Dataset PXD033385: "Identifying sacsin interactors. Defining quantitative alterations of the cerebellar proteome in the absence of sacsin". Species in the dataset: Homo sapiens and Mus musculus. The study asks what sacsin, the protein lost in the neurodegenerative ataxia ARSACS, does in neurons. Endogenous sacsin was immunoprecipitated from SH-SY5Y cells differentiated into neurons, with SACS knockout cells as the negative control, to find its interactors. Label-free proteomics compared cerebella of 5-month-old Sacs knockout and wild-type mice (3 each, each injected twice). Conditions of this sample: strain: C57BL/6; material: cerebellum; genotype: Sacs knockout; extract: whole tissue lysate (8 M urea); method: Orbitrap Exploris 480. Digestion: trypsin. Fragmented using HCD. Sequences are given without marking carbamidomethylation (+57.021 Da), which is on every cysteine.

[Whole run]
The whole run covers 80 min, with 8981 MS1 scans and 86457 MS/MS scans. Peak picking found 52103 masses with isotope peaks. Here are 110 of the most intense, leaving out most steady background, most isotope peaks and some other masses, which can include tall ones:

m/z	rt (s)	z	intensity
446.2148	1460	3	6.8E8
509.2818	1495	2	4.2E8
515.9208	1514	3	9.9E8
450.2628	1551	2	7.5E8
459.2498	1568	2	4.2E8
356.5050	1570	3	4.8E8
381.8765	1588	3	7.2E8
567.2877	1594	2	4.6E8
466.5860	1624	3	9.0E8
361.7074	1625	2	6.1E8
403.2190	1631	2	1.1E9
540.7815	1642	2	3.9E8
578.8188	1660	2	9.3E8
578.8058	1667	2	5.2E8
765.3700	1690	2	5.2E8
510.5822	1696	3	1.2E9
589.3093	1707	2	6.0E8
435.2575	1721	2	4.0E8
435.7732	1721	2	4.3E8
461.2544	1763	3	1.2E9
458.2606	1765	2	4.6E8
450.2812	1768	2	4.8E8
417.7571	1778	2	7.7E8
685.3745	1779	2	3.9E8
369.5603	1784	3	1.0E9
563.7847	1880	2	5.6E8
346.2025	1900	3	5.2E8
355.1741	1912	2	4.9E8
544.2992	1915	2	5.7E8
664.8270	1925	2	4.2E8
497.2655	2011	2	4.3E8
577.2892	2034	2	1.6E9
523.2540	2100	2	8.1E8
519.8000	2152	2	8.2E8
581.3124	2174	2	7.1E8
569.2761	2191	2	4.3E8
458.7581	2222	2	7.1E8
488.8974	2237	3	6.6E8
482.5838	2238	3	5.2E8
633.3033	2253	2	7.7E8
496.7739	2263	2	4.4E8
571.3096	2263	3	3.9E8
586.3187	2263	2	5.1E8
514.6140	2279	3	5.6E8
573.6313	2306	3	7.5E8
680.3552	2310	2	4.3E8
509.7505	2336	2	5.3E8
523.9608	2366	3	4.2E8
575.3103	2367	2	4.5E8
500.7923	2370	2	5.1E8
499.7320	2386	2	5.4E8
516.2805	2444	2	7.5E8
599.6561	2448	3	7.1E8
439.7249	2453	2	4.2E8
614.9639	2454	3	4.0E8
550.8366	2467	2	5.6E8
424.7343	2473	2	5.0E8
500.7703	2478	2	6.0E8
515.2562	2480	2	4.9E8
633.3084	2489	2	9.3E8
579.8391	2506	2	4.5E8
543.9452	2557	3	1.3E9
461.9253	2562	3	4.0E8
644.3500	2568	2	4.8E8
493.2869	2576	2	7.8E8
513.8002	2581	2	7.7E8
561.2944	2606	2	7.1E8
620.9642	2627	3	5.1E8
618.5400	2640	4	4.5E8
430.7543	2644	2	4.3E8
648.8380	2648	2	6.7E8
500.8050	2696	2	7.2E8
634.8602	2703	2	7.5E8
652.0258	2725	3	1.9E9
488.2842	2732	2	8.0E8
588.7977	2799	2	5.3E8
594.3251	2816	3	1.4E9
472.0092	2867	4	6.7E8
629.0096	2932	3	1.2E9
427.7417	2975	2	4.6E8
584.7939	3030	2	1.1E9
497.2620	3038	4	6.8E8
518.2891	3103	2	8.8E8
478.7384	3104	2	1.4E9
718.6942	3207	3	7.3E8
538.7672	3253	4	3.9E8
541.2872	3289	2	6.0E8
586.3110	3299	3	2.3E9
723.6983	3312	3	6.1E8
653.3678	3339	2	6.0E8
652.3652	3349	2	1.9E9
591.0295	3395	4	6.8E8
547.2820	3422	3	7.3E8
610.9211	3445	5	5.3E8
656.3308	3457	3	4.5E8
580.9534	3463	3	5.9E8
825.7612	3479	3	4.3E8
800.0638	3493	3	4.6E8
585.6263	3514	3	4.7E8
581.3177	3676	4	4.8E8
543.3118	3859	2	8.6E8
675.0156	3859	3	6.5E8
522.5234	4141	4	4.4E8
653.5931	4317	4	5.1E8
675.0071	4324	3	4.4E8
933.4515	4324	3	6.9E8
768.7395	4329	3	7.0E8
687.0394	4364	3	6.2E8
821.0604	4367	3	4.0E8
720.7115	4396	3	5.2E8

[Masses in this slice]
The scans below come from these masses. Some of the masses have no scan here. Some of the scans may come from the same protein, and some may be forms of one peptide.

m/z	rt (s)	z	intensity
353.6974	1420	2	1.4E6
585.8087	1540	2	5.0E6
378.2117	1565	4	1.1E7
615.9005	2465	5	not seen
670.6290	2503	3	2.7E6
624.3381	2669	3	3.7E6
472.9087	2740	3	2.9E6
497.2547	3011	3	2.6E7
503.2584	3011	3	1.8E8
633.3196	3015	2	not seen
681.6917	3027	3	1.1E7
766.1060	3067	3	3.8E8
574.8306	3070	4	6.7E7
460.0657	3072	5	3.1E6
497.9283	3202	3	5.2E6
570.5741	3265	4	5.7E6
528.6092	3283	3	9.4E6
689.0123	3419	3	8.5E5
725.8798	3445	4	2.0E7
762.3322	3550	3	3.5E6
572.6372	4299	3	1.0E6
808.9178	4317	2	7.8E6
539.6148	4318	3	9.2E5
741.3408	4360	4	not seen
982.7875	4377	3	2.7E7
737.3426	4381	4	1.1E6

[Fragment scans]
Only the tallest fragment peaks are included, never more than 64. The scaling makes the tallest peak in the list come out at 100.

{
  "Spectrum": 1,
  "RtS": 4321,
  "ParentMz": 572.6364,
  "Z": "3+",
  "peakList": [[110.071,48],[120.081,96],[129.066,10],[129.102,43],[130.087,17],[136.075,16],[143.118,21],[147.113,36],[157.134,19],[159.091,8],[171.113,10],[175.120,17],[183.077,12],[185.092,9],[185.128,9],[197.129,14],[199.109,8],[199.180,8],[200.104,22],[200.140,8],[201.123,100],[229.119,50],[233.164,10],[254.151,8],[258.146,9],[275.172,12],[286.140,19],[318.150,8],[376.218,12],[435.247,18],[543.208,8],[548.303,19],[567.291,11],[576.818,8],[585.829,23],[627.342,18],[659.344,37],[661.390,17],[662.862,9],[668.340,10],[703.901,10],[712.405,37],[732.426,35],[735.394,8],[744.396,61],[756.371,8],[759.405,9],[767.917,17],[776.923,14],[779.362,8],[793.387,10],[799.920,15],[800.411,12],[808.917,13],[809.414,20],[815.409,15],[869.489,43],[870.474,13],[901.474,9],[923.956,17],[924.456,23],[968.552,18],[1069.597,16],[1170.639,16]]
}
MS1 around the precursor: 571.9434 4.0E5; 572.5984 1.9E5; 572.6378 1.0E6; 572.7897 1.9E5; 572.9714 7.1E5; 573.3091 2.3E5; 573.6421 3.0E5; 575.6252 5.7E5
Rank 1: VEGLM(ox)TTVHAITATQK
Posterior probability: 99%
Competing matches: n/a
What each peak is: 201.123 (a2); 744.396 (y14^2); 229.119 (b2); 110.071 (H immonium); 869.489 (y8); 129.102 (y1-H2O); 659.344 (y12^2); 147.113 (y1); 732.426 (y7); 585.829 (y11^2); 143.118 (GL-CO internal); 809.414 (y15^2 iso1); 548.303 (y5); 157.134 (AI-CO internal); 286.140 (b3); 627.342 (y12-CH4SO^2); 968.552 (y9); 435.247 (y8^2); 661.390 (y6); 130.087 (y1-NH3); 1170.639 (y11); 1069.597 (y10); 799.920 (y15-H2O^2); 776.923 (y15-CH4SO^2); 808.917 (y15^2); 275.172 (y2); 800.411 (y15-NH3^2); 376.218 (y3); 171.113 (GL internal); 185.128 (AI internal); 258.146 (a3); 576.818 (y11-H2O^2); 735.394 (y14-H2O^2); 318.150 (GLM(ox) internal)

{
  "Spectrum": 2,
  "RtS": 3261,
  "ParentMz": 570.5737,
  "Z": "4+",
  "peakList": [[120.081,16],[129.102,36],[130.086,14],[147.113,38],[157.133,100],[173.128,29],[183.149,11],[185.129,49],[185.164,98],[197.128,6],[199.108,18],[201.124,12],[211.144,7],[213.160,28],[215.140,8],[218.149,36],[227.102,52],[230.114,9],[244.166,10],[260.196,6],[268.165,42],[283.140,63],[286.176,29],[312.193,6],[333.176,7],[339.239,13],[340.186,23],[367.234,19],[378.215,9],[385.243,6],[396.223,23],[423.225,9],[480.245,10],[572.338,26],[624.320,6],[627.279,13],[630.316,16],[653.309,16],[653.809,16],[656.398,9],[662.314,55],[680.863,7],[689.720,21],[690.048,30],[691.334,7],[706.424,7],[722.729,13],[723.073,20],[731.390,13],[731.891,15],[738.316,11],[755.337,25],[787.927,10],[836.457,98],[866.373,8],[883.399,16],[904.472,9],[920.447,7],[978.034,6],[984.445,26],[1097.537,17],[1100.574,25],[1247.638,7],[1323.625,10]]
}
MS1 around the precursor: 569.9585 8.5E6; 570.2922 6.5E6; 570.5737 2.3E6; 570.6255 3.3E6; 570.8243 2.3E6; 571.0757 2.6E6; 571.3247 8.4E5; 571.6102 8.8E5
Rank 1: LVIN(-nh3)GKPITIFQERDPTNIK
Posterior probability: 70%
Competing matches: n/a
What each peak is: 836.457 (y14^2); 185.164 (a2); 283.140 (N(-nh3)GK internal); 147.113 (y1); 129.102 (y1-H2O); 690.048 (y18^3 iso1); 213.160 (b2); 572.338 (y5); 1100.574 (y9); 396.223 (IN(-nh3)GK internal); 689.720 (y18^3); 120.081 (F immonium); 731.891 (y12^2 iso1); 130.086 (y1-NH3); 339.239 (KPI internal); 722.729 (y19^3); 731.390 (y12^2); 787.927 (y13^2); 680.863 (y11^2); 1247.638 (y10); 260.196 (y2); 312.193 (PIT internal); 624.320 (y10^2)

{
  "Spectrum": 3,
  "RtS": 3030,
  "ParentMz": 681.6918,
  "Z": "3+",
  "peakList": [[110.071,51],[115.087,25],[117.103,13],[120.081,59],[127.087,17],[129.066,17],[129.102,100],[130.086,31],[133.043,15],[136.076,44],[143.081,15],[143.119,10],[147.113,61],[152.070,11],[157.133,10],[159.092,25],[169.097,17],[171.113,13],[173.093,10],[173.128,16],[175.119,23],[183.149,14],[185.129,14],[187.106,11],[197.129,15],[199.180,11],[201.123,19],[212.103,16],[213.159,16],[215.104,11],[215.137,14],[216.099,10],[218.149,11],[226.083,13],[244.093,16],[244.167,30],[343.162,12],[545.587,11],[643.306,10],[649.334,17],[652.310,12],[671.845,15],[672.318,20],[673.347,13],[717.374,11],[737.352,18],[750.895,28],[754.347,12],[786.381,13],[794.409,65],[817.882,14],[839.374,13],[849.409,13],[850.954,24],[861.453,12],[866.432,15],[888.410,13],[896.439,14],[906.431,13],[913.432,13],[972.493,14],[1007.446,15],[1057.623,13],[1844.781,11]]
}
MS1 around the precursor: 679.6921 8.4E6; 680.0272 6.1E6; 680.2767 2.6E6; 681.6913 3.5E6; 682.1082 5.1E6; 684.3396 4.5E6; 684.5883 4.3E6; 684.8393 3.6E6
Rank 1: VDQLSGEQEVLKGELEAAK
Posterior probability: 99%
Competing matches: n/a
What each peak is: 129.102 (y1-H2O); 794.409 (y15^2); 147.113 (y1); 130.086 (y1-NH3); 750.895 (y14^2); 850.954 (y16^2); 201.123 (y2-NH3); 972.493 (y18^2); 1057.623 (y10); 839.374 (b8-H2O); 343.162 (b3); 717.374 (y7); 215.104 (b2); 218.149 (y2); 187.106 (a2)

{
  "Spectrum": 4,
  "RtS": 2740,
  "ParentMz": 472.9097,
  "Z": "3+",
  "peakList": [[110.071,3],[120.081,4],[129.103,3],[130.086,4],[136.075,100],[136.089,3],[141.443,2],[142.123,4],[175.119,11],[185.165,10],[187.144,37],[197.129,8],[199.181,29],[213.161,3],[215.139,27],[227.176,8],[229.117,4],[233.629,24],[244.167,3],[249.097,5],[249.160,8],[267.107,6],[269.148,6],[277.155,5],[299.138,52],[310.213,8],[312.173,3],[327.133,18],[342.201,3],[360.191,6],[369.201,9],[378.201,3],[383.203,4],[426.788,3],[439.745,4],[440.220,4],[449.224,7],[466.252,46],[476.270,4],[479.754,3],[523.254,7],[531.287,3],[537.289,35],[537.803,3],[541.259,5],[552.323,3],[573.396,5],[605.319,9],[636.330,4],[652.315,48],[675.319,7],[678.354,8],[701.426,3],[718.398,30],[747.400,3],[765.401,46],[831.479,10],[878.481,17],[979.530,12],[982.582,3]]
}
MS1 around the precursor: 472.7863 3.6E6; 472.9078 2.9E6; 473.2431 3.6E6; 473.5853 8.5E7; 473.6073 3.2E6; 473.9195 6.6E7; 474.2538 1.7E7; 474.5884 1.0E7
Rank 1: HNKANSILFCGR
Posterior probability: 90%
Competing matches: n/a
What each peak is: 652.315 (b6); 765.401 (b7); 878.481 (b8); 175.119 (y1); 383.203 (b7^2); 120.081 (F immonium); 439.745 (b8^2); 110.071 (H immonium)
Further peaks fit a co-eluting peptide: YYITIIDAPGHR, charge 3, m/z 473.59; its peaks: 327.133 (b2); 369.201 (y3); 440.220 (b3); 466.252 (y4); 537.289 (y5); 979.530 (y9)

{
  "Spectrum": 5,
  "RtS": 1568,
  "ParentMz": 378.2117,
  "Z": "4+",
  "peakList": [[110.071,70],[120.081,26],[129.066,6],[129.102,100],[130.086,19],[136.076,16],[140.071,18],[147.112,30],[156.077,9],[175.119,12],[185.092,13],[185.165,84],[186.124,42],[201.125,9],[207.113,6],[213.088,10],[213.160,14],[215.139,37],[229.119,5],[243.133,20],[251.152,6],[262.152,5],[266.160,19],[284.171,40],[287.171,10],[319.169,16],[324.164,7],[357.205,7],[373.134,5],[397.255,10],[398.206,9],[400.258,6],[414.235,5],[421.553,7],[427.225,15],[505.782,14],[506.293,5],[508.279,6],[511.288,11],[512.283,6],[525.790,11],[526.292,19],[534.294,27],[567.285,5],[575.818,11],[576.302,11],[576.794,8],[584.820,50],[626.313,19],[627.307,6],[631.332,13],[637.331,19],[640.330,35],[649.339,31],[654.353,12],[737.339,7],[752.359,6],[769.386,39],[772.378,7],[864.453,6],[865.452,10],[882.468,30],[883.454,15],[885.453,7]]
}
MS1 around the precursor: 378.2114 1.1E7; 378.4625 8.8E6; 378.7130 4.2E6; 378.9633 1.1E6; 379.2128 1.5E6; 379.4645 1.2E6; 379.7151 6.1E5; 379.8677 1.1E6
Rank 1: VIETGKIDQEIHK
Posterior probability: 99%
Competing matches: n/a
What each peak is: 129.102 (y1-H2O); 185.165 (a2); 110.071 (H immonium); 584.820 (y10^2); 186.124 (GK internal); 284.171 (y2); 769.386 (y6); 215.139 (IE-CO internal); 640.330 (y11-H2O^2); 649.339 (y11^2); 882.468 (y7); 147.112 (y1); 534.294 (y9^2); 243.133 (IE internal); 266.160 (y2-H2O); 130.086 (y1-NH3); 526.292 (y4); 637.331 (y5-NH3); 319.169 (y5-NH3^2); 213.160 (b2); 505.782 (y8^2); 654.353 (y5); 576.302 (y10-NH3^2); 575.818 (y10-H2O^2); 287.171 (TGK internal); 397.255 (y3); 201.125 (ID-CO internal); 864.453 (y7-H2O); 752.359 (y6-NH3); 251.152 (IH internal); 400.258 (TGKI internal); 414.235 (GKID internal); 229.119 (ID internal); 373.134 (DQE internal)

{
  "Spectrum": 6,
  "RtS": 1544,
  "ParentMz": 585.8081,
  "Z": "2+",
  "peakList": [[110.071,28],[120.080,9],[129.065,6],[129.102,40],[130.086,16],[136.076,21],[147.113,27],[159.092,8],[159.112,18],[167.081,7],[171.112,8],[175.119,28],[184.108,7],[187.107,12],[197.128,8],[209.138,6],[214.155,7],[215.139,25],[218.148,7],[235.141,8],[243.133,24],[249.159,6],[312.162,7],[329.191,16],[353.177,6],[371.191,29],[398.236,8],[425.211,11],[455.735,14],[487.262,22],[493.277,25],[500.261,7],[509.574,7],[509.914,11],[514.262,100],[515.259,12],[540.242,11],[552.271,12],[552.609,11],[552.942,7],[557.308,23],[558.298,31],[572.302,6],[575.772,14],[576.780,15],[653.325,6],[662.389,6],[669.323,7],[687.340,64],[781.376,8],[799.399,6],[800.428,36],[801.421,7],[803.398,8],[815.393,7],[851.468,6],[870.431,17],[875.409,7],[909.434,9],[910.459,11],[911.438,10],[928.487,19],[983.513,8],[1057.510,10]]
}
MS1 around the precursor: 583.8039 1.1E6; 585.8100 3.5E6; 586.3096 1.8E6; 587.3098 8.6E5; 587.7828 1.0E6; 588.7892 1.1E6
Rank 1: IEQIEAGTPGR
Posterior probability: 99%
Competing matches: n/a
What each peak is: 687.340 (y7); 800.428 (y8); 558.298 (y6); 371.191 (b3); 175.119 (y1); 215.139 (a2); 243.133 (b2); 487.262 (y5); 928.487 (y9); 329.191 (y3); 455.735 (y9-H2O^2); 910.459 (y9-H2O); 1057.510 (y10); 312.162 (y3-NH3); 669.323 (y7-H2O); 353.177 (b3-H2O)

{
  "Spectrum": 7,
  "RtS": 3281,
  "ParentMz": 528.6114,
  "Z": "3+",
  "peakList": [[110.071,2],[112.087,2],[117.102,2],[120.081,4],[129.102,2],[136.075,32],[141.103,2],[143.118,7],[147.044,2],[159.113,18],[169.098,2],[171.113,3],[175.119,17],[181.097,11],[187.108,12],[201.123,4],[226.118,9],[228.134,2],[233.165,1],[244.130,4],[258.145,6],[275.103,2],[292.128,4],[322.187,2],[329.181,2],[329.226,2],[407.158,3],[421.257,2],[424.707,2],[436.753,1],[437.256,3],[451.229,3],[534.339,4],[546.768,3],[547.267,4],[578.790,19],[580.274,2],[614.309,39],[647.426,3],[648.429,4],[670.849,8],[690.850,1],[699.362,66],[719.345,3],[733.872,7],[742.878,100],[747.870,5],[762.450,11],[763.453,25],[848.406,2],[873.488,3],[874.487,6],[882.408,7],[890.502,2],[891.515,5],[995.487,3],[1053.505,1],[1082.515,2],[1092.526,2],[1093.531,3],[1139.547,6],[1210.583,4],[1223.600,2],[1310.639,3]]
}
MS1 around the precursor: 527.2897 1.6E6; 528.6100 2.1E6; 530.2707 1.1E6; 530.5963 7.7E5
Rank 1: VSGLAGSIYREFER
Posterior probability: 99%
Competing matches: n/a
What each peak is: 742.878 (y13^2); 699.362 (y12^2); 614.309 (y10^2); 136.075 (Y immonium); 578.790 (y9^2); 159.113 (a2); 175.119 (y1); 187.108 (b2); 226.118 (y3^2); 670.849 (y11^2); 733.872 (y13-H2O^2); 143.118 (GL-CO internal); 882.408 (y6-NH3); 1139.547 (y9-NH3); 258.145 (SGL internal); 120.081 (F immonium); 1210.583 (y10-NH3); 244.130 (b3); 201.123 (SI internal); 995.487 (y7-NH3); 171.113 (GL internal); 451.229 (y3); 719.345 (y5-NH3); 580.274 (y4); 169.098 (b2-H2O); 112.087 (R-NH3 immonium); 329.181 (SGLA internal); 690.850 (y12-NH3^2)
Further peaks fit a co-eluting peptide: YQDILVFR, charge 2, m/z 527.29; its peaks: 292.128 (b2); 322.187 (y2); 407.158 (b3); 421.257 (y3); 534.339 (y4); 647.426 (y5); 762.450 (y6)

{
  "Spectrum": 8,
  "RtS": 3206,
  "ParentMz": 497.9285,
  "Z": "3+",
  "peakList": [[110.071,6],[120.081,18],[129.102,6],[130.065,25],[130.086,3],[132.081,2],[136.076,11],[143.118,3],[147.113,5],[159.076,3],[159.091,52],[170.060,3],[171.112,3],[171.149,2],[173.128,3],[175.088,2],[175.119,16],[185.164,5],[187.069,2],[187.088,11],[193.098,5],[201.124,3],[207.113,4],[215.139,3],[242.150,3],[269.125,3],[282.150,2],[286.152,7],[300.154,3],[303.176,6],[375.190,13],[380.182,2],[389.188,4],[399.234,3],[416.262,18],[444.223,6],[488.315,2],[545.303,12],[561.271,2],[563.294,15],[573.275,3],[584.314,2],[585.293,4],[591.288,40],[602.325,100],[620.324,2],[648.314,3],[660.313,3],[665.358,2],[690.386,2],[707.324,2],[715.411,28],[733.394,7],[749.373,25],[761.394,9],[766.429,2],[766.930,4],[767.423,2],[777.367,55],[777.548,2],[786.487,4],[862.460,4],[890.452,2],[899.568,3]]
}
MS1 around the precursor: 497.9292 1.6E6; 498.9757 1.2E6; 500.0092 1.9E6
Rank 1: ERASFWLGELQR
Posterior probability: 99%
Competing matches: n/a
What each peak is: 602.325 (y5); 777.367 (b6); 159.091 (W immonium); 591.288 (b5); 715.411 (y6); 749.373 (a6); 416.262 (y3); 120.081 (F immonium); 175.119 (y1); 563.294 (a5); 545.303 (y4); 286.152 (b2); 444.223 (b4); 303.176 (y2); 389.188 (b6^2); 585.293 (y5-NH3); 862.460 (a7); 159.076 (AS internal); 269.125 (b2-NH3); 573.275 (b5-H2O); 242.150 (LQ internal); 399.234 (y3-NH3); 171.112 (LG internal); 143.118 (LG-CO internal); 300.154 (LGE internal); 584.314 (y5-H2O); 890.452 (b7); 380.182 (b6-H2O^2)

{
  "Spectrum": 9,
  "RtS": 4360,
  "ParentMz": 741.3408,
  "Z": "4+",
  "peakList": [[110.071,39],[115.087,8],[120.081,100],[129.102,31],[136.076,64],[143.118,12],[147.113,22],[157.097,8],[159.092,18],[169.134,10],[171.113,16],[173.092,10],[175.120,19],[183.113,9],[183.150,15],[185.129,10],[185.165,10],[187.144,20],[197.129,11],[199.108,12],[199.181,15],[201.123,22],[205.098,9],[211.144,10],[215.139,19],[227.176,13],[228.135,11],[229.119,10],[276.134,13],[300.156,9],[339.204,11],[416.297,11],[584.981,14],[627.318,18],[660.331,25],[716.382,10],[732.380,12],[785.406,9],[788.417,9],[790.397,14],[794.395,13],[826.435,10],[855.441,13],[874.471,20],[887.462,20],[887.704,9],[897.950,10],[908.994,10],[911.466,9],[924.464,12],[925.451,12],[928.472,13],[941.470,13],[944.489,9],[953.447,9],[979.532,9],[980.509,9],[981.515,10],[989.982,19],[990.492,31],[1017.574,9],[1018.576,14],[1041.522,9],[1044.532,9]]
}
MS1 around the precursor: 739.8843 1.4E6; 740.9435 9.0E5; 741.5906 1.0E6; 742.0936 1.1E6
Rank 1: VGNIEYFGM(ox)GGYYGFPLQYYPYYGK
Posterior probability: 60%
Competing matches: n/a
What each peak is: 120.081 (F immonium); 136.076 (Y immonium); 129.102 (a2); 147.113 (y1); 627.318 (y5); 339.204 (PLQ internal); 953.447 (y7); 157.097 (b2)

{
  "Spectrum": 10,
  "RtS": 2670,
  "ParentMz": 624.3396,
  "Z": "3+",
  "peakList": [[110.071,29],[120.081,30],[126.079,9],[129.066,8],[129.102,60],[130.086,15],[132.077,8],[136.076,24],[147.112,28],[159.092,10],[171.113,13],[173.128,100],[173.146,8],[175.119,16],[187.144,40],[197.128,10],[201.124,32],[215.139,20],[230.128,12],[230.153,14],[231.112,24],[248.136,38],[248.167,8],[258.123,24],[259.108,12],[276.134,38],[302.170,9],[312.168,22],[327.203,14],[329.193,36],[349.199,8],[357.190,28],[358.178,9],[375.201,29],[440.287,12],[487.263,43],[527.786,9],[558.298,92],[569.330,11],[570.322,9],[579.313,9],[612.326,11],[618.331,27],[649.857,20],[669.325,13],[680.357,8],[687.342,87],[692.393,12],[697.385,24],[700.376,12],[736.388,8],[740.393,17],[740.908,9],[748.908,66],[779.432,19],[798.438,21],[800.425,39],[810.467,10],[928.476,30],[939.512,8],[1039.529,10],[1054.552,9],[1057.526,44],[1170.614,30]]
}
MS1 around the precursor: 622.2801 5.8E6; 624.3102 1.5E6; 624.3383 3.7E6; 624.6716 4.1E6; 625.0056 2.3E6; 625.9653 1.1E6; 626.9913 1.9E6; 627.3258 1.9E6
Against scan 6, this peptide measures about 700.40 Da heavier. Recurring here: that scan's y1, y3, y5, y6, y7, y8, y9 and y10.
Rank 1: QFVPTKIEQIEAGTPGR
Posterior probability: 99%
Competing matches: n/a
What each peak is: 558.298 (y6); 687.342 (y7); 748.908 (y14^2); 1057.526 (y10); 487.263 (y5); 800.425 (y8); 248.136 (a2); 276.134 (b2); 329.193 (y3); 928.476 (y9); 1170.614 (y11); 120.081 (F immonium); 375.201 (b3); 357.190 (b3-H2O); 618.331 (parent-H2O^3); 258.123 (b2-H2O); 697.385 (PTKIEQ internal); 312.168 (y3-NH3); 798.438 (y15^2); 649.857 (y12^2); 740.393 (y14-NH3^2); 175.119 (y1); 327.203 (PTK internal); 669.325 (y7-H2O); 259.108 (b2-NH3); 440.287 (PTKI internal); 700.376 (y13^2); 569.330 (PTKIE internal); 1039.529 (y10-H2O); 197.128 (VP internal); 1054.552 (b9-NH3); 527.786 (b9-NH3^2); 358.178 (b3-NH3); 129.066 (AG internal)

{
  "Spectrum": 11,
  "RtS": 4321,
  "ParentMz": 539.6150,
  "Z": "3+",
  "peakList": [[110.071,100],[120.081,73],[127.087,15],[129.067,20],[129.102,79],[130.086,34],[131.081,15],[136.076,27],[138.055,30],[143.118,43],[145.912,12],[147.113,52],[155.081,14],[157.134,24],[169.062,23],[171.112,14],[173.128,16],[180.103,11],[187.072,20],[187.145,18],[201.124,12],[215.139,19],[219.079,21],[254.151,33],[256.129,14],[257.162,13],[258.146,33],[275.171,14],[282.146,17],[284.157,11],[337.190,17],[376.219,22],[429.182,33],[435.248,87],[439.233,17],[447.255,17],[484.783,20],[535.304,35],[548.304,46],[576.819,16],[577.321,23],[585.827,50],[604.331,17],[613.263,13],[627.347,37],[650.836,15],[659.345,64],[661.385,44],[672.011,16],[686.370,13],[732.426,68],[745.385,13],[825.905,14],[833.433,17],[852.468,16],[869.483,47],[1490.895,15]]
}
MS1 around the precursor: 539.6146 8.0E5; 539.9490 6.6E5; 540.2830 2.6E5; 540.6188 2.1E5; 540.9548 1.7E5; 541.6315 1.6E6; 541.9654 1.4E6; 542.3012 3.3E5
Relative to scan 1, the neutral mass is about 99.06 Da lighter. Recurring here: that scan's y3, y5, y6, y7, y8, y8^2, y11^2 and y12^2. Shifted by that mass: scan 1's b3 to 187.072 (b2 here).
Rank 1: EGLM(ox)TTVHAITATQK
Posterior probability: 99%
Competing matches: n/a
What each peak is: 110.071 (H immonium); 435.248 (y8^2); 129.102 (y1-H2O); 732.426 (y7); 659.345 (y12^2); 147.113 (y1); 585.827 (y11^2); 869.483 (y8); 548.304 (y5); 661.385 (y6); 143.118 (GL-CO internal); 627.347 (y12-CH4SO^2); 535.304 (y10^2); 130.086 (y1-NH3); 429.182 (b4-H2O); 258.146 (y2-NH3); 169.062 (b2-H2O); 376.219 (y3); 187.072 (b2); 484.783 (y9^2); 215.139 (IT internal); 187.145 (IT-CO internal); 439.233 (TTVH internal); 447.255 (y4); 282.146 (b3-H2O); 173.128 (TV-CO internal); 576.819 (y11-H2O^2); 650.836 (y12-NH3^2); 171.112 (GL internal); 275.171 (y2); 257.162 (y2-H2O); 201.124 (TV internal); 180.103 (y3-NH3^2)

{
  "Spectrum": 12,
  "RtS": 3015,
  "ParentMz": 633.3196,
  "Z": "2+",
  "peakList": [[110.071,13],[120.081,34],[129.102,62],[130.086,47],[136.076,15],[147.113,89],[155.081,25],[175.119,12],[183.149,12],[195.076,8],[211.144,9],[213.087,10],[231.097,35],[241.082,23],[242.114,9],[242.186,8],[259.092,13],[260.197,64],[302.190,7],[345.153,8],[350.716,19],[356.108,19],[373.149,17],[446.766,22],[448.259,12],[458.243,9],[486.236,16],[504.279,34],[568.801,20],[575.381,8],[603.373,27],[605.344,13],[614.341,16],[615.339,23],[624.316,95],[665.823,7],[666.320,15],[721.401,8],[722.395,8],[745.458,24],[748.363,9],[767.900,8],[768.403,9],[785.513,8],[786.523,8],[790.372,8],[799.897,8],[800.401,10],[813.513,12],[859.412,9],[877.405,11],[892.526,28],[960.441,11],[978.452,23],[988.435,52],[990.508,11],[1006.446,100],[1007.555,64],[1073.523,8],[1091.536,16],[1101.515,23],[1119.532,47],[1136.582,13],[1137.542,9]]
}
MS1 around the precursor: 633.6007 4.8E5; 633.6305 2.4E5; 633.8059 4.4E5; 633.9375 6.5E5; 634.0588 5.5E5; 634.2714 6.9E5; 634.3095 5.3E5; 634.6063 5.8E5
Rank 1: EEDFIRSELK
Posterior probability: 99%
Competing matches: n/a
What each peak is: 1006.446 (b8); 624.316 (parent-H2O^2); 147.113 (y1); 1007.555 (y8); 260.197 (y2); 129.102 (y1-H2O); 988.435 (b8-H2O); 1119.532 (b9); 130.086 (y1-NH3); 231.097 (a2); 504.279 (y8^2); 120.081 (F immonium); 892.526 (y7); 745.458 (y6); 241.082 (b2-H2O); 978.452 (a8); 1101.515 (b9-H2O); 446.766 (y7^2); 568.801 (y9^2); 356.108 (b3-H2O); 1091.536 (a9); 259.092 (b2); 877.405 (b7); 790.372 (b6); 242.186 (y2-H2O)

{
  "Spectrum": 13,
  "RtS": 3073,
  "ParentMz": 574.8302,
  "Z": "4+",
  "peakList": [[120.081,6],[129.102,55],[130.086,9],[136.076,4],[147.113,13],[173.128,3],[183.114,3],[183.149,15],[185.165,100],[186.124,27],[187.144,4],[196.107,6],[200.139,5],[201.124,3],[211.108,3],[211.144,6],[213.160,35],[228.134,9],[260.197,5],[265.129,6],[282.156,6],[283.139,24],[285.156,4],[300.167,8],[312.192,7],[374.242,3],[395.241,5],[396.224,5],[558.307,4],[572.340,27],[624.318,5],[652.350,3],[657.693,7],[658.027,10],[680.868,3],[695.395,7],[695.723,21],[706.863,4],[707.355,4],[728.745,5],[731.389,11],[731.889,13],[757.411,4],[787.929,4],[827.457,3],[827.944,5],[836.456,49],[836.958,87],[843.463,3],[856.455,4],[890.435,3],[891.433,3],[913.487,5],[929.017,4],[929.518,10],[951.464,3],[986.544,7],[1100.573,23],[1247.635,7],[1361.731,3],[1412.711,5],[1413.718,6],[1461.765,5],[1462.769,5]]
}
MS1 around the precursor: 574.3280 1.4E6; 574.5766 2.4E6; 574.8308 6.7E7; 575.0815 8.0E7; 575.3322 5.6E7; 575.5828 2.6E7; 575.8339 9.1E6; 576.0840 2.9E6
Rank 1: LVINGKPITIFQERDPTNIK
Posterior probability: 99%
Competing matches: n/a
What each peak is: 185.165 (a2); 836.958 (y14^2 iso1); 129.102 (y1-H2O); 836.456 (y14^2); 213.160 (b2); 186.124 (GK internal); 572.340 (y5); 1100.573 (y9); 183.149 (PI-CO internal); 147.113 (y1); 731.889 (y12^2 iso1); 731.389 (y12^2); 658.027 (y17^3 iso1); 228.134 (IN internal); 130.086 (y1-NH3); 300.167 (NGK internal); 1247.635 (y10); 312.192 (PIT internal); 657.693 (y17^3); 695.395 (y18^3); 120.081 (F immonium); 211.144 (PI internal); 827.944 (y14-NH3^2); 1462.769 (y12 iso1); 200.139 (IN-CO internal); 260.197 (y2); 624.318 (y10^2); 1461.765 (y12); 787.929 (y13^2); 929.017 (y16^2); 285.156 (ING internal); 827.457 (y14-H2O^2); 374.242 (y3); 680.868 (y11^2); 843.463 (y7)

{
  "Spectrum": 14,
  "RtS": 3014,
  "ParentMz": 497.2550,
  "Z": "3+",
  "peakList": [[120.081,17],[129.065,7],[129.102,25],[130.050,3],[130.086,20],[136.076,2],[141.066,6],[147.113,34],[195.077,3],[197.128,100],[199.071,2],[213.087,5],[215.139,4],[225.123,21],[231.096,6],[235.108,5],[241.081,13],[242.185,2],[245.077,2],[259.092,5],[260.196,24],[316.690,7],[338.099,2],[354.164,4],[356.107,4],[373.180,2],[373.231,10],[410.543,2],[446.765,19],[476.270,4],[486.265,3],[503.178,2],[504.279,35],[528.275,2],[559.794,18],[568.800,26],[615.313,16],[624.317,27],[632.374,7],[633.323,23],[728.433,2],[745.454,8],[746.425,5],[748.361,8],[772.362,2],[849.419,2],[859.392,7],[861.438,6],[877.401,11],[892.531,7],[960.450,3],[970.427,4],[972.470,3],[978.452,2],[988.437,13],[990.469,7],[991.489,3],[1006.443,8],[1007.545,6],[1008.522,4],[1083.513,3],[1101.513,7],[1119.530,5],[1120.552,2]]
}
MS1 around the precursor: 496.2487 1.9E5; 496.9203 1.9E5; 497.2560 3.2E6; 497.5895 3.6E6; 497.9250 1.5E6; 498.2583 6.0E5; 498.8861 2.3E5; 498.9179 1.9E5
Against scan 12, this peptide measures about 224.12 Da heavier. Recurring here: that scan's y1, y2, y6, y7, y7^2, y8, y8^2 and y9^2. Moved by the same mass: that scan's b7 to 1101.513 (b9 here).
Rank 1: (pyro)-ELEEDFIRSELK
Posterior probability: 70%
Competing matches: n/a
What each peak is: 197.128 (a2); 504.279 (y8^2); 147.113 (y1); 624.317 (y10-H2O^2); 568.800 (y9^2); 129.102 (y1-H2O); 260.196 (y2); 633.323 (y10^2); 225.123 (b2); 130.086 (y1-NH3); 446.765 (y7^2); 559.794 (y9-H2O^2); 120.081 (F immonium); 241.081 (EE-H2O internal); 373.231 (y6^2); 745.454 (y6); 632.374 (y5); 316.690 (y5^2); 892.531 (y7); 1101.513 (b9); 1007.545 (y8); 231.096 (EE-CO internal); 259.092 (EE internal); 354.164 (b3); 476.270 (y4); 486.265 (IRSE internal); 1083.513 (b9-H2O); 242.185 (y2-H2O); 728.433 (y6-NH3); 245.077 (ED internal); 373.180 (RSE internal)

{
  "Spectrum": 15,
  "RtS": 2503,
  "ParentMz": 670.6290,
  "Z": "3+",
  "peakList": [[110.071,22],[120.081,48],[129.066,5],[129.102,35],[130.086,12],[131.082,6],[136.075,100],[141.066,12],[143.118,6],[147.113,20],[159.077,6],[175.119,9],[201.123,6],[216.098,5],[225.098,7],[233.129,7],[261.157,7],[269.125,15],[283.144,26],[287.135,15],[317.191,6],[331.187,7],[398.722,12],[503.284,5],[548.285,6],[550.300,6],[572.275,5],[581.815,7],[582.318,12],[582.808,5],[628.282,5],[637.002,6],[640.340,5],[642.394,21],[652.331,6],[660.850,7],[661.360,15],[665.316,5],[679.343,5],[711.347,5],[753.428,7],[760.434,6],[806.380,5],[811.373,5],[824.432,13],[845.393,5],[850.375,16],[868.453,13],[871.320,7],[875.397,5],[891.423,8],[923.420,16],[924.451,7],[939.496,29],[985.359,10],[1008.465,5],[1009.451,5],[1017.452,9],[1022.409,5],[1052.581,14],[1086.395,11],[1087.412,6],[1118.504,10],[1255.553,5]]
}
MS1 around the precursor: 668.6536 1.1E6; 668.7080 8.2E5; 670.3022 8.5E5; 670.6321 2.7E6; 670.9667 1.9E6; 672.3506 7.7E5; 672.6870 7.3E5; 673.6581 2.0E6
Rank 1: FYTDVEHTGATSEFYDK
Posterior probability: 90%
Competing matches: n/a
What each peak is: 136.075 (Y immonium); 120.081 (F immonium); 129.102 (y1-H2O); 283.144 (a2); 110.071 (H immonium); 147.113 (y1); 850.375 (y15^2); 130.086 (y1-NH3); 1118.504 (y10); 1017.452 (y9); 572.275 (y4); 628.282 (y11^2); 1255.553 (y11)

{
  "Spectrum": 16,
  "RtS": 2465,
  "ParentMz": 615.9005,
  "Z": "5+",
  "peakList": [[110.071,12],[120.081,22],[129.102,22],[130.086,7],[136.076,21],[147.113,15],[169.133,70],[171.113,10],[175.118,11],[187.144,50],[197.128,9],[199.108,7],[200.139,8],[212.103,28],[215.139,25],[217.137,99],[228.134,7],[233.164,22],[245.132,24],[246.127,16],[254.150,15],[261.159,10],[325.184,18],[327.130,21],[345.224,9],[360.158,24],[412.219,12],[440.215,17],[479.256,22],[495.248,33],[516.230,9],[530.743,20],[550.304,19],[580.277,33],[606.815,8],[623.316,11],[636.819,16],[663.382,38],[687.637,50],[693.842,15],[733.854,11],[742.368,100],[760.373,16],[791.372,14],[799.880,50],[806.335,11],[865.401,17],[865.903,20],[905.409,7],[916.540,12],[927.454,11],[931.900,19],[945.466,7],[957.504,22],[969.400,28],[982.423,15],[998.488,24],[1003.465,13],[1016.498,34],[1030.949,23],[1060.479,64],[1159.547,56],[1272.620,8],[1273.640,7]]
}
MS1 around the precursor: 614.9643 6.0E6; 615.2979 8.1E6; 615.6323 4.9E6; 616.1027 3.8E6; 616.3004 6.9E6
Rank 1: HLEGLLPVGVPTTDTQRTEDTQHCGEGK
Posterior probability: 90%
Competing matches: n/a
What each peak is: 687.637 (y18^3); 663.382 (b6); 1030.949 (y18^2); 129.102 (y1-H2O); 931.900 (y16^2); 982.423 (y17^2); 147.113 (y1); 110.071 (H immonium); 130.086 (y1-NH3)
Further peaks fit a co-eluting peptide: IMDPNIVGNEHYDVAR, charge 3, m/z 614.96; its peaks: 175.118 (y1); 245.132 (b2); 345.224 (y3); 360.158 (b3); 623.316 (y5); 760.373 (y6); 1003.465 (y8); 1060.479 (y9); 1159.547 (y10)

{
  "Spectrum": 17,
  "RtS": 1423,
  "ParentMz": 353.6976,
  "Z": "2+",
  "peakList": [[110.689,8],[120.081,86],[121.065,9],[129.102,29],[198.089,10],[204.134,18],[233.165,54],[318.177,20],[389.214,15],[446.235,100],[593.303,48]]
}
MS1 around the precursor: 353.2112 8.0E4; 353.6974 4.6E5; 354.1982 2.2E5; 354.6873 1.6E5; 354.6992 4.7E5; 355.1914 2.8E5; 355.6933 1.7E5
Rank 1: LFGAGGGK
Posterior probability: 99%
Competing matches: n/a
What each peak is: 446.235 (b5); 120.081 (F immonium); 233.165 (a2); 593.303 (y7); 129.102 (y1-H2O); 318.177 (b3); 204.134 (y2); 389.214 (b4)

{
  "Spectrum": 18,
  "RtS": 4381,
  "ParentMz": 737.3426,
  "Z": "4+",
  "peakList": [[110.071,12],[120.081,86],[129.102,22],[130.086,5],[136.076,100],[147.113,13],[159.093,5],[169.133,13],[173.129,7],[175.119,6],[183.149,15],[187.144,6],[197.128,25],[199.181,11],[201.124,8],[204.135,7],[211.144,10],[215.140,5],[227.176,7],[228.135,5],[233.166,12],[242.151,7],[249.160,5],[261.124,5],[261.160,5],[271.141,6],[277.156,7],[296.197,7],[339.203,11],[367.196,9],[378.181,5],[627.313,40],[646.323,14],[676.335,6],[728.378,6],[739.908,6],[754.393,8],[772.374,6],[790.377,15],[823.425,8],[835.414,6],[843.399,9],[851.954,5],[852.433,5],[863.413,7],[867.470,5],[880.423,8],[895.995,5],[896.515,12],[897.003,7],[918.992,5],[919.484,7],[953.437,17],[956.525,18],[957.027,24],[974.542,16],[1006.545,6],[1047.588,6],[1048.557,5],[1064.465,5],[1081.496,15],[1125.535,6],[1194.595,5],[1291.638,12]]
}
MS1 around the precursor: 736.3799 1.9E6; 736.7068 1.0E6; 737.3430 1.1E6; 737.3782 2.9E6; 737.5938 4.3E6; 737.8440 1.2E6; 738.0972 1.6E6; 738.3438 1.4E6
Rank 1: VGNIEYFGMGGYYGFPLQYYPYYGK
Posterior probability: 99%
Competing matches: n/a
What each peak is: 136.076 (Y immonium); 120.081 (F immonium); 627.313 (y5); 129.102 (a2); 953.437 (y7); 790.377 (y6); 183.149 (PL-CO internal); 1081.496 (y8); 646.323 (y10^2); 147.113 (y1); 1291.638 (y10); 339.203 (PLQ internal); 211.144 (PL internal); 367.196 (y3); 880.423 (b8); 204.135 (y2); 242.151 (LQ internal); 676.335 (b6); 271.141 (b3); 1194.595 (y9); 228.135 (NI internal); 130.086 (y1-NH3); 1064.465 (y8-NH3); 261.124 (YP internal)

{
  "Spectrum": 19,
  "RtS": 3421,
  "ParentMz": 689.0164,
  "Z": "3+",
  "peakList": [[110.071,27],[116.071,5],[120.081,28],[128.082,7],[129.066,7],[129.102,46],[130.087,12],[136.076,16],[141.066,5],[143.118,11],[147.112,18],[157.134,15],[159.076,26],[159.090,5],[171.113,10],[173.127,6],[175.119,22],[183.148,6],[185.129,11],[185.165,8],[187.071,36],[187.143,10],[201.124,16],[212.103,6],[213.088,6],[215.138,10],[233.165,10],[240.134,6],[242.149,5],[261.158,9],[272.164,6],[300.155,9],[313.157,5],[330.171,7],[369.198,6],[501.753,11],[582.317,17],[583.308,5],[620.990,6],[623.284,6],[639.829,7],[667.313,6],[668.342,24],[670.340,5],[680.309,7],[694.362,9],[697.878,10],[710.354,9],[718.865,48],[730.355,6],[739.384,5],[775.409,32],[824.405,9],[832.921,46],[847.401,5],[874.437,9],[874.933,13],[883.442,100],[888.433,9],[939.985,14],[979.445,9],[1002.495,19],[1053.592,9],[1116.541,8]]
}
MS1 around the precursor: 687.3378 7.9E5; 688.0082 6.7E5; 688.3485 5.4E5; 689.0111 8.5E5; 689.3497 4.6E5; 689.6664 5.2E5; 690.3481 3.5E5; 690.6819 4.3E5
Rank 1: DALTDLTGDAERLPVEGHR
Posterior probability: 99%
Competing matches: n/a
What each peak is: 883.442 (y16^2); 718.865 (y13^2); 832.921 (y15^2); 187.071 (b2); 775.409 (y14^2); 110.071 (H immonium); 159.076 (a2); 668.342 (y12^2); 175.119 (y1); 582.317 (y10^2); 157.134 (AL-CO internal); 939.985 (y17^2); 874.933 (y16-NH3^2); 185.129 (AL internal); 215.138 (LT internal); 187.143 (LT-CO internal); 300.155 (b3); 694.362 (y6); 710.354 (y13-NH3^2); 824.405 (y15-NH3^2); 874.437 (y16-H2O^2); 639.829 (y11^2); 369.198 (y3); 730.355 (b7)

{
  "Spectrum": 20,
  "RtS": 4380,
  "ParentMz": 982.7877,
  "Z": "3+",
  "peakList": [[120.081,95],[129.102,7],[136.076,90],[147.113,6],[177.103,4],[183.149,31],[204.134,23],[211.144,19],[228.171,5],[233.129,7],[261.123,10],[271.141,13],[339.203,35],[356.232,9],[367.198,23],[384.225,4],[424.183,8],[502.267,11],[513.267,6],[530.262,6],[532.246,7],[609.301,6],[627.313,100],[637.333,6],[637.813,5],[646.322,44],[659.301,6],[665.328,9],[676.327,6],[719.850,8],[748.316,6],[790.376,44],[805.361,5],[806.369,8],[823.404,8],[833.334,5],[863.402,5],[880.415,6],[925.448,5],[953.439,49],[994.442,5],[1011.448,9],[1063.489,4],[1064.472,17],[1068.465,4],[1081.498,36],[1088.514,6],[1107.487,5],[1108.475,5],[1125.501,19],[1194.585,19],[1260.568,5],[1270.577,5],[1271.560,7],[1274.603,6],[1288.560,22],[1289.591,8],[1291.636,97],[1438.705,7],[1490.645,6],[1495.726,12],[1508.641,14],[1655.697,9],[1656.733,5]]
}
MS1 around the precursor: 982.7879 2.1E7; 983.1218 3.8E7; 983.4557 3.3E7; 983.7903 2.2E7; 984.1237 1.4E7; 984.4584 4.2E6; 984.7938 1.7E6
Same neutral mass as scan 18, in a different charge state and at about the same time. Recurring here: that scan's y3, y5, y6, y7, y8, y9, y10 and y10^2.
Rank 1: VGNIEYFGMGGYYGFPLQYYPYYGK
Posterior probability: 99%
Competing matches: n/a
What each peak is: 627.313 (y5); 1291.636 (y10); 120.081 (F immonium); 136.076 (Y immonium); 953.439 (y7); 790.376 (y6); 646.322 (y10^2); 1081.498 (y8); 339.203 (PLQ internal); 183.149 (PL-CO internal); 204.134 (y2); 367.198 (y3); 1288.560 (b12); 211.144 (PL internal); 1125.501 (b11); 1194.585 (y9); 1064.472 (y8-NH3); 1508.641 (b14); 271.141 (b3); 1495.726 (y12); 502.267 (PLQY internal); 261.123 (YP internal); 356.232 (a4); 1011.448 (b9); 665.328 (PLQYY internal); 1655.697 (b15); 823.404 (b7); 806.369 (b7-NH3); 424.183 (YYP internal); 719.850 (y11^2); 129.102 (a2); 233.129 (YP-CO internal); 1438.705 (y11); 676.327 (b6); 147.113 (y1); 880.415 (b8); 659.301 (b6-NH3); 1490.645 (b14-H2O); 530.262 (y4); 513.267 (b5); 1274.603 (y10-NH3); 1108.475 (b11-NH3); 1260.568 (a12); 863.402 (b8-NH3); 1107.487 (b11-H2O); 637.813 (y10-NH3^2); 994.442 (b9-NH3); 384.225 (b4); 1068.465 (b10)

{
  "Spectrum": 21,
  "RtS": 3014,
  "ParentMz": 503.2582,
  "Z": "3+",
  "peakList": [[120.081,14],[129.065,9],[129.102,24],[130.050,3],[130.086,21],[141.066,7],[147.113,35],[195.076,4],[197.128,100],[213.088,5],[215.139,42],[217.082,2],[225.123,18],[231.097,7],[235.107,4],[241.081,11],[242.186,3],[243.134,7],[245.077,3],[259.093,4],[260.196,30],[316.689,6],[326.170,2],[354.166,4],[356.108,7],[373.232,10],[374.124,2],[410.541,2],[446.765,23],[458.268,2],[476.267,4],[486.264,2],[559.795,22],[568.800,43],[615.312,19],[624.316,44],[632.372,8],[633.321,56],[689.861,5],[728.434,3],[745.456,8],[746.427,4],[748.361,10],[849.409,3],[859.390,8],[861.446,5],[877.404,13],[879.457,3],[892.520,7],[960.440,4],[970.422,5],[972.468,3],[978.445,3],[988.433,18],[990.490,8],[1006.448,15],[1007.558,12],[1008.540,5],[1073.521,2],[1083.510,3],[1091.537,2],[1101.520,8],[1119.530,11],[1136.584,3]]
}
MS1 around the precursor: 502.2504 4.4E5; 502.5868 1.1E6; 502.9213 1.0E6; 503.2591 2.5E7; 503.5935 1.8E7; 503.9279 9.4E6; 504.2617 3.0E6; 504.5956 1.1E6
Against scan 12, the neutral mass is about 242.13 Da heavier. The peaks in common include scan 12's y1, y2, y6, y7, y7^2, y8 and y9^2. Moved by the same mass: scan 12's b7 to 1119.530 (b9 here).
Rank 1: ELEEDFIRSELK
Posterior probability: 99%
Competing matches: n/a
What each peak is: 633.321 (y10^2); 624.316 (y10-H2O^2); 568.800 (y9^2); 215.139 (a2); 147.113 (y1); 260.196 (y2); 129.102 (y1-H2O); 446.765 (y7^2); 559.795 (y9-H2O^2); 130.086 (y1-NH3); 225.123 (b2-H2O); 120.081 (F immonium); 1007.558 (y8); 1119.530 (b9); 241.081 (EE-H2O internal); 373.232 (y6^2); 745.456 (y6); 1101.520 (b9-H2O); 632.372 (y5); 231.097 (EE-CO internal); 892.520 (y7); 243.134 (b2); 316.689 (y5^2); 689.861 (y11^2); 259.093 (EE internal); 354.166 (b3-H2O); 476.267 (y4); 242.186 (y2-H2O); 728.434 (y6-NH3); 1136.584 (y9); 245.077 (ED internal); 486.264 (IRSE internal); 217.082 (SE internal); 1091.537 (a9)

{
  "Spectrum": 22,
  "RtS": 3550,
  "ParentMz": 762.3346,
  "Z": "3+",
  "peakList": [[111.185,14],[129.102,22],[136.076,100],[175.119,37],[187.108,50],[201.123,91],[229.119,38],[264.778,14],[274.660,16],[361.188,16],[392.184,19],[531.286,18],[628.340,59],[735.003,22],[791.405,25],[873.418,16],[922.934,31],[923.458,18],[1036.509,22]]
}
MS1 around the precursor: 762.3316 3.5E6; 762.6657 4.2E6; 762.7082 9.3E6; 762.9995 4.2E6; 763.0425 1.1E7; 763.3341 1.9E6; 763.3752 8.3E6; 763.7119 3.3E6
Rank 1: not identified

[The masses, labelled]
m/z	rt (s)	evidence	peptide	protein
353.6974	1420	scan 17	LFGAGGGK	Chmp4b
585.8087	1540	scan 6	IEQIEAGTPGR	Txnrd1
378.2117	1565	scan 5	VIETGKIDQEIHK	Cntnap2
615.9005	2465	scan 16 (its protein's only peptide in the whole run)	HLEGLLPVGVPTTDTQRTEDTQHCGEGK	Slc38a3 (rests on one peptide)
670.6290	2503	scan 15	FYTDVEHTGATSEFYDK	Ube4b
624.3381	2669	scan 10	QFVPTKIEQIEAGTPGR	Txnrd1
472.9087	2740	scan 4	HNKANSILFCGR	Serpinb9
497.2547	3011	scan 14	(pyro)-ELEEDFIRSELK (uncertain)	Cotl1, if the peptide is right
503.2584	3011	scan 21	ELEEDFIRSELK	Cotl1
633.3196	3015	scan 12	EEDFIRSELK	Cotl1
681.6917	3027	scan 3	VDQLSGEQEVLKGELEAAK	Mapk8ip3
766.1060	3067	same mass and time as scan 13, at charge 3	LVINGKPITIFQERDPTNIK	Gapdh
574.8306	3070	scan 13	LVINGKPITIFQERDPTNIK	Gapdh
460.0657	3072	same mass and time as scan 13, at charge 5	LVINGKPITIFQERDPTNIK	Gapdh
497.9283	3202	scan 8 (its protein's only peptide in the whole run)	ERASFWLGELQR	Tnpo3 (rests on one peptide)
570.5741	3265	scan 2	LVIN(-nh3)GKPITIFQERDPTNIK (uncertain)	Gapdh, if the peptide is right
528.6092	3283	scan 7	VSGLAGSIYREFER	Mapk8ip3 (or a close relative)
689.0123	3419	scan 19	DALTDLTGDAERLPVEGHR	Dagla
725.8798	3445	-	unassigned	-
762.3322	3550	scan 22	unassigned	-
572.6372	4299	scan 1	VEGLM(ox)TTVHAITATQK	Gapdh
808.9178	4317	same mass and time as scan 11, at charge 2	EGLM(ox)TTVHAITATQK	Gapdh
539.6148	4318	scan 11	EGLM(ox)TTVHAITATQK	Gapdh
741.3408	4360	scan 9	VGNIEYFGM(ox)GGYYGFPLQYYPYYGK (uncertain)	Atp1b1, if the peptide is right
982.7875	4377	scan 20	VGNIEYFGMGGYYGFPLQYYPYYGK	Atp1b1
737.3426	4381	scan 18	VGNIEYFGMGGYYGFPLQYYPYYGK	Atp1b1

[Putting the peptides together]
- Scans 1, 11 and 13: 3 peptides of Glyceraldehyde-3-phosphate dehydrogenase (Gapdh, P16858). These scans cover residues 65-84 and 169-184 of its 333 residues. Scan 2 may belong here too.
- Scans 3 and 7: 2 peptides of C-Jun-amino-terminal kinase-interacting protein 3 (Mapk8ip3, Q9ESN9). These scans cover residues 29-42 and 449-467 of its 1337 residues. 1 of the peptides could also come from a close relative.
- Scans 6 and 10: 2 peptides of Thioredoxin reductase 1, cytoplasmic (Txnrd1, Q9JMH6). These scans cover residues 364-380 of its 613 residues.
- Scans 12 and 21: 2 peptides of Coactosin-like protein (Cotl1, Q9CQI6). These scans cover residues 119-130 of its 142 residues. Scan 14 may belong here too.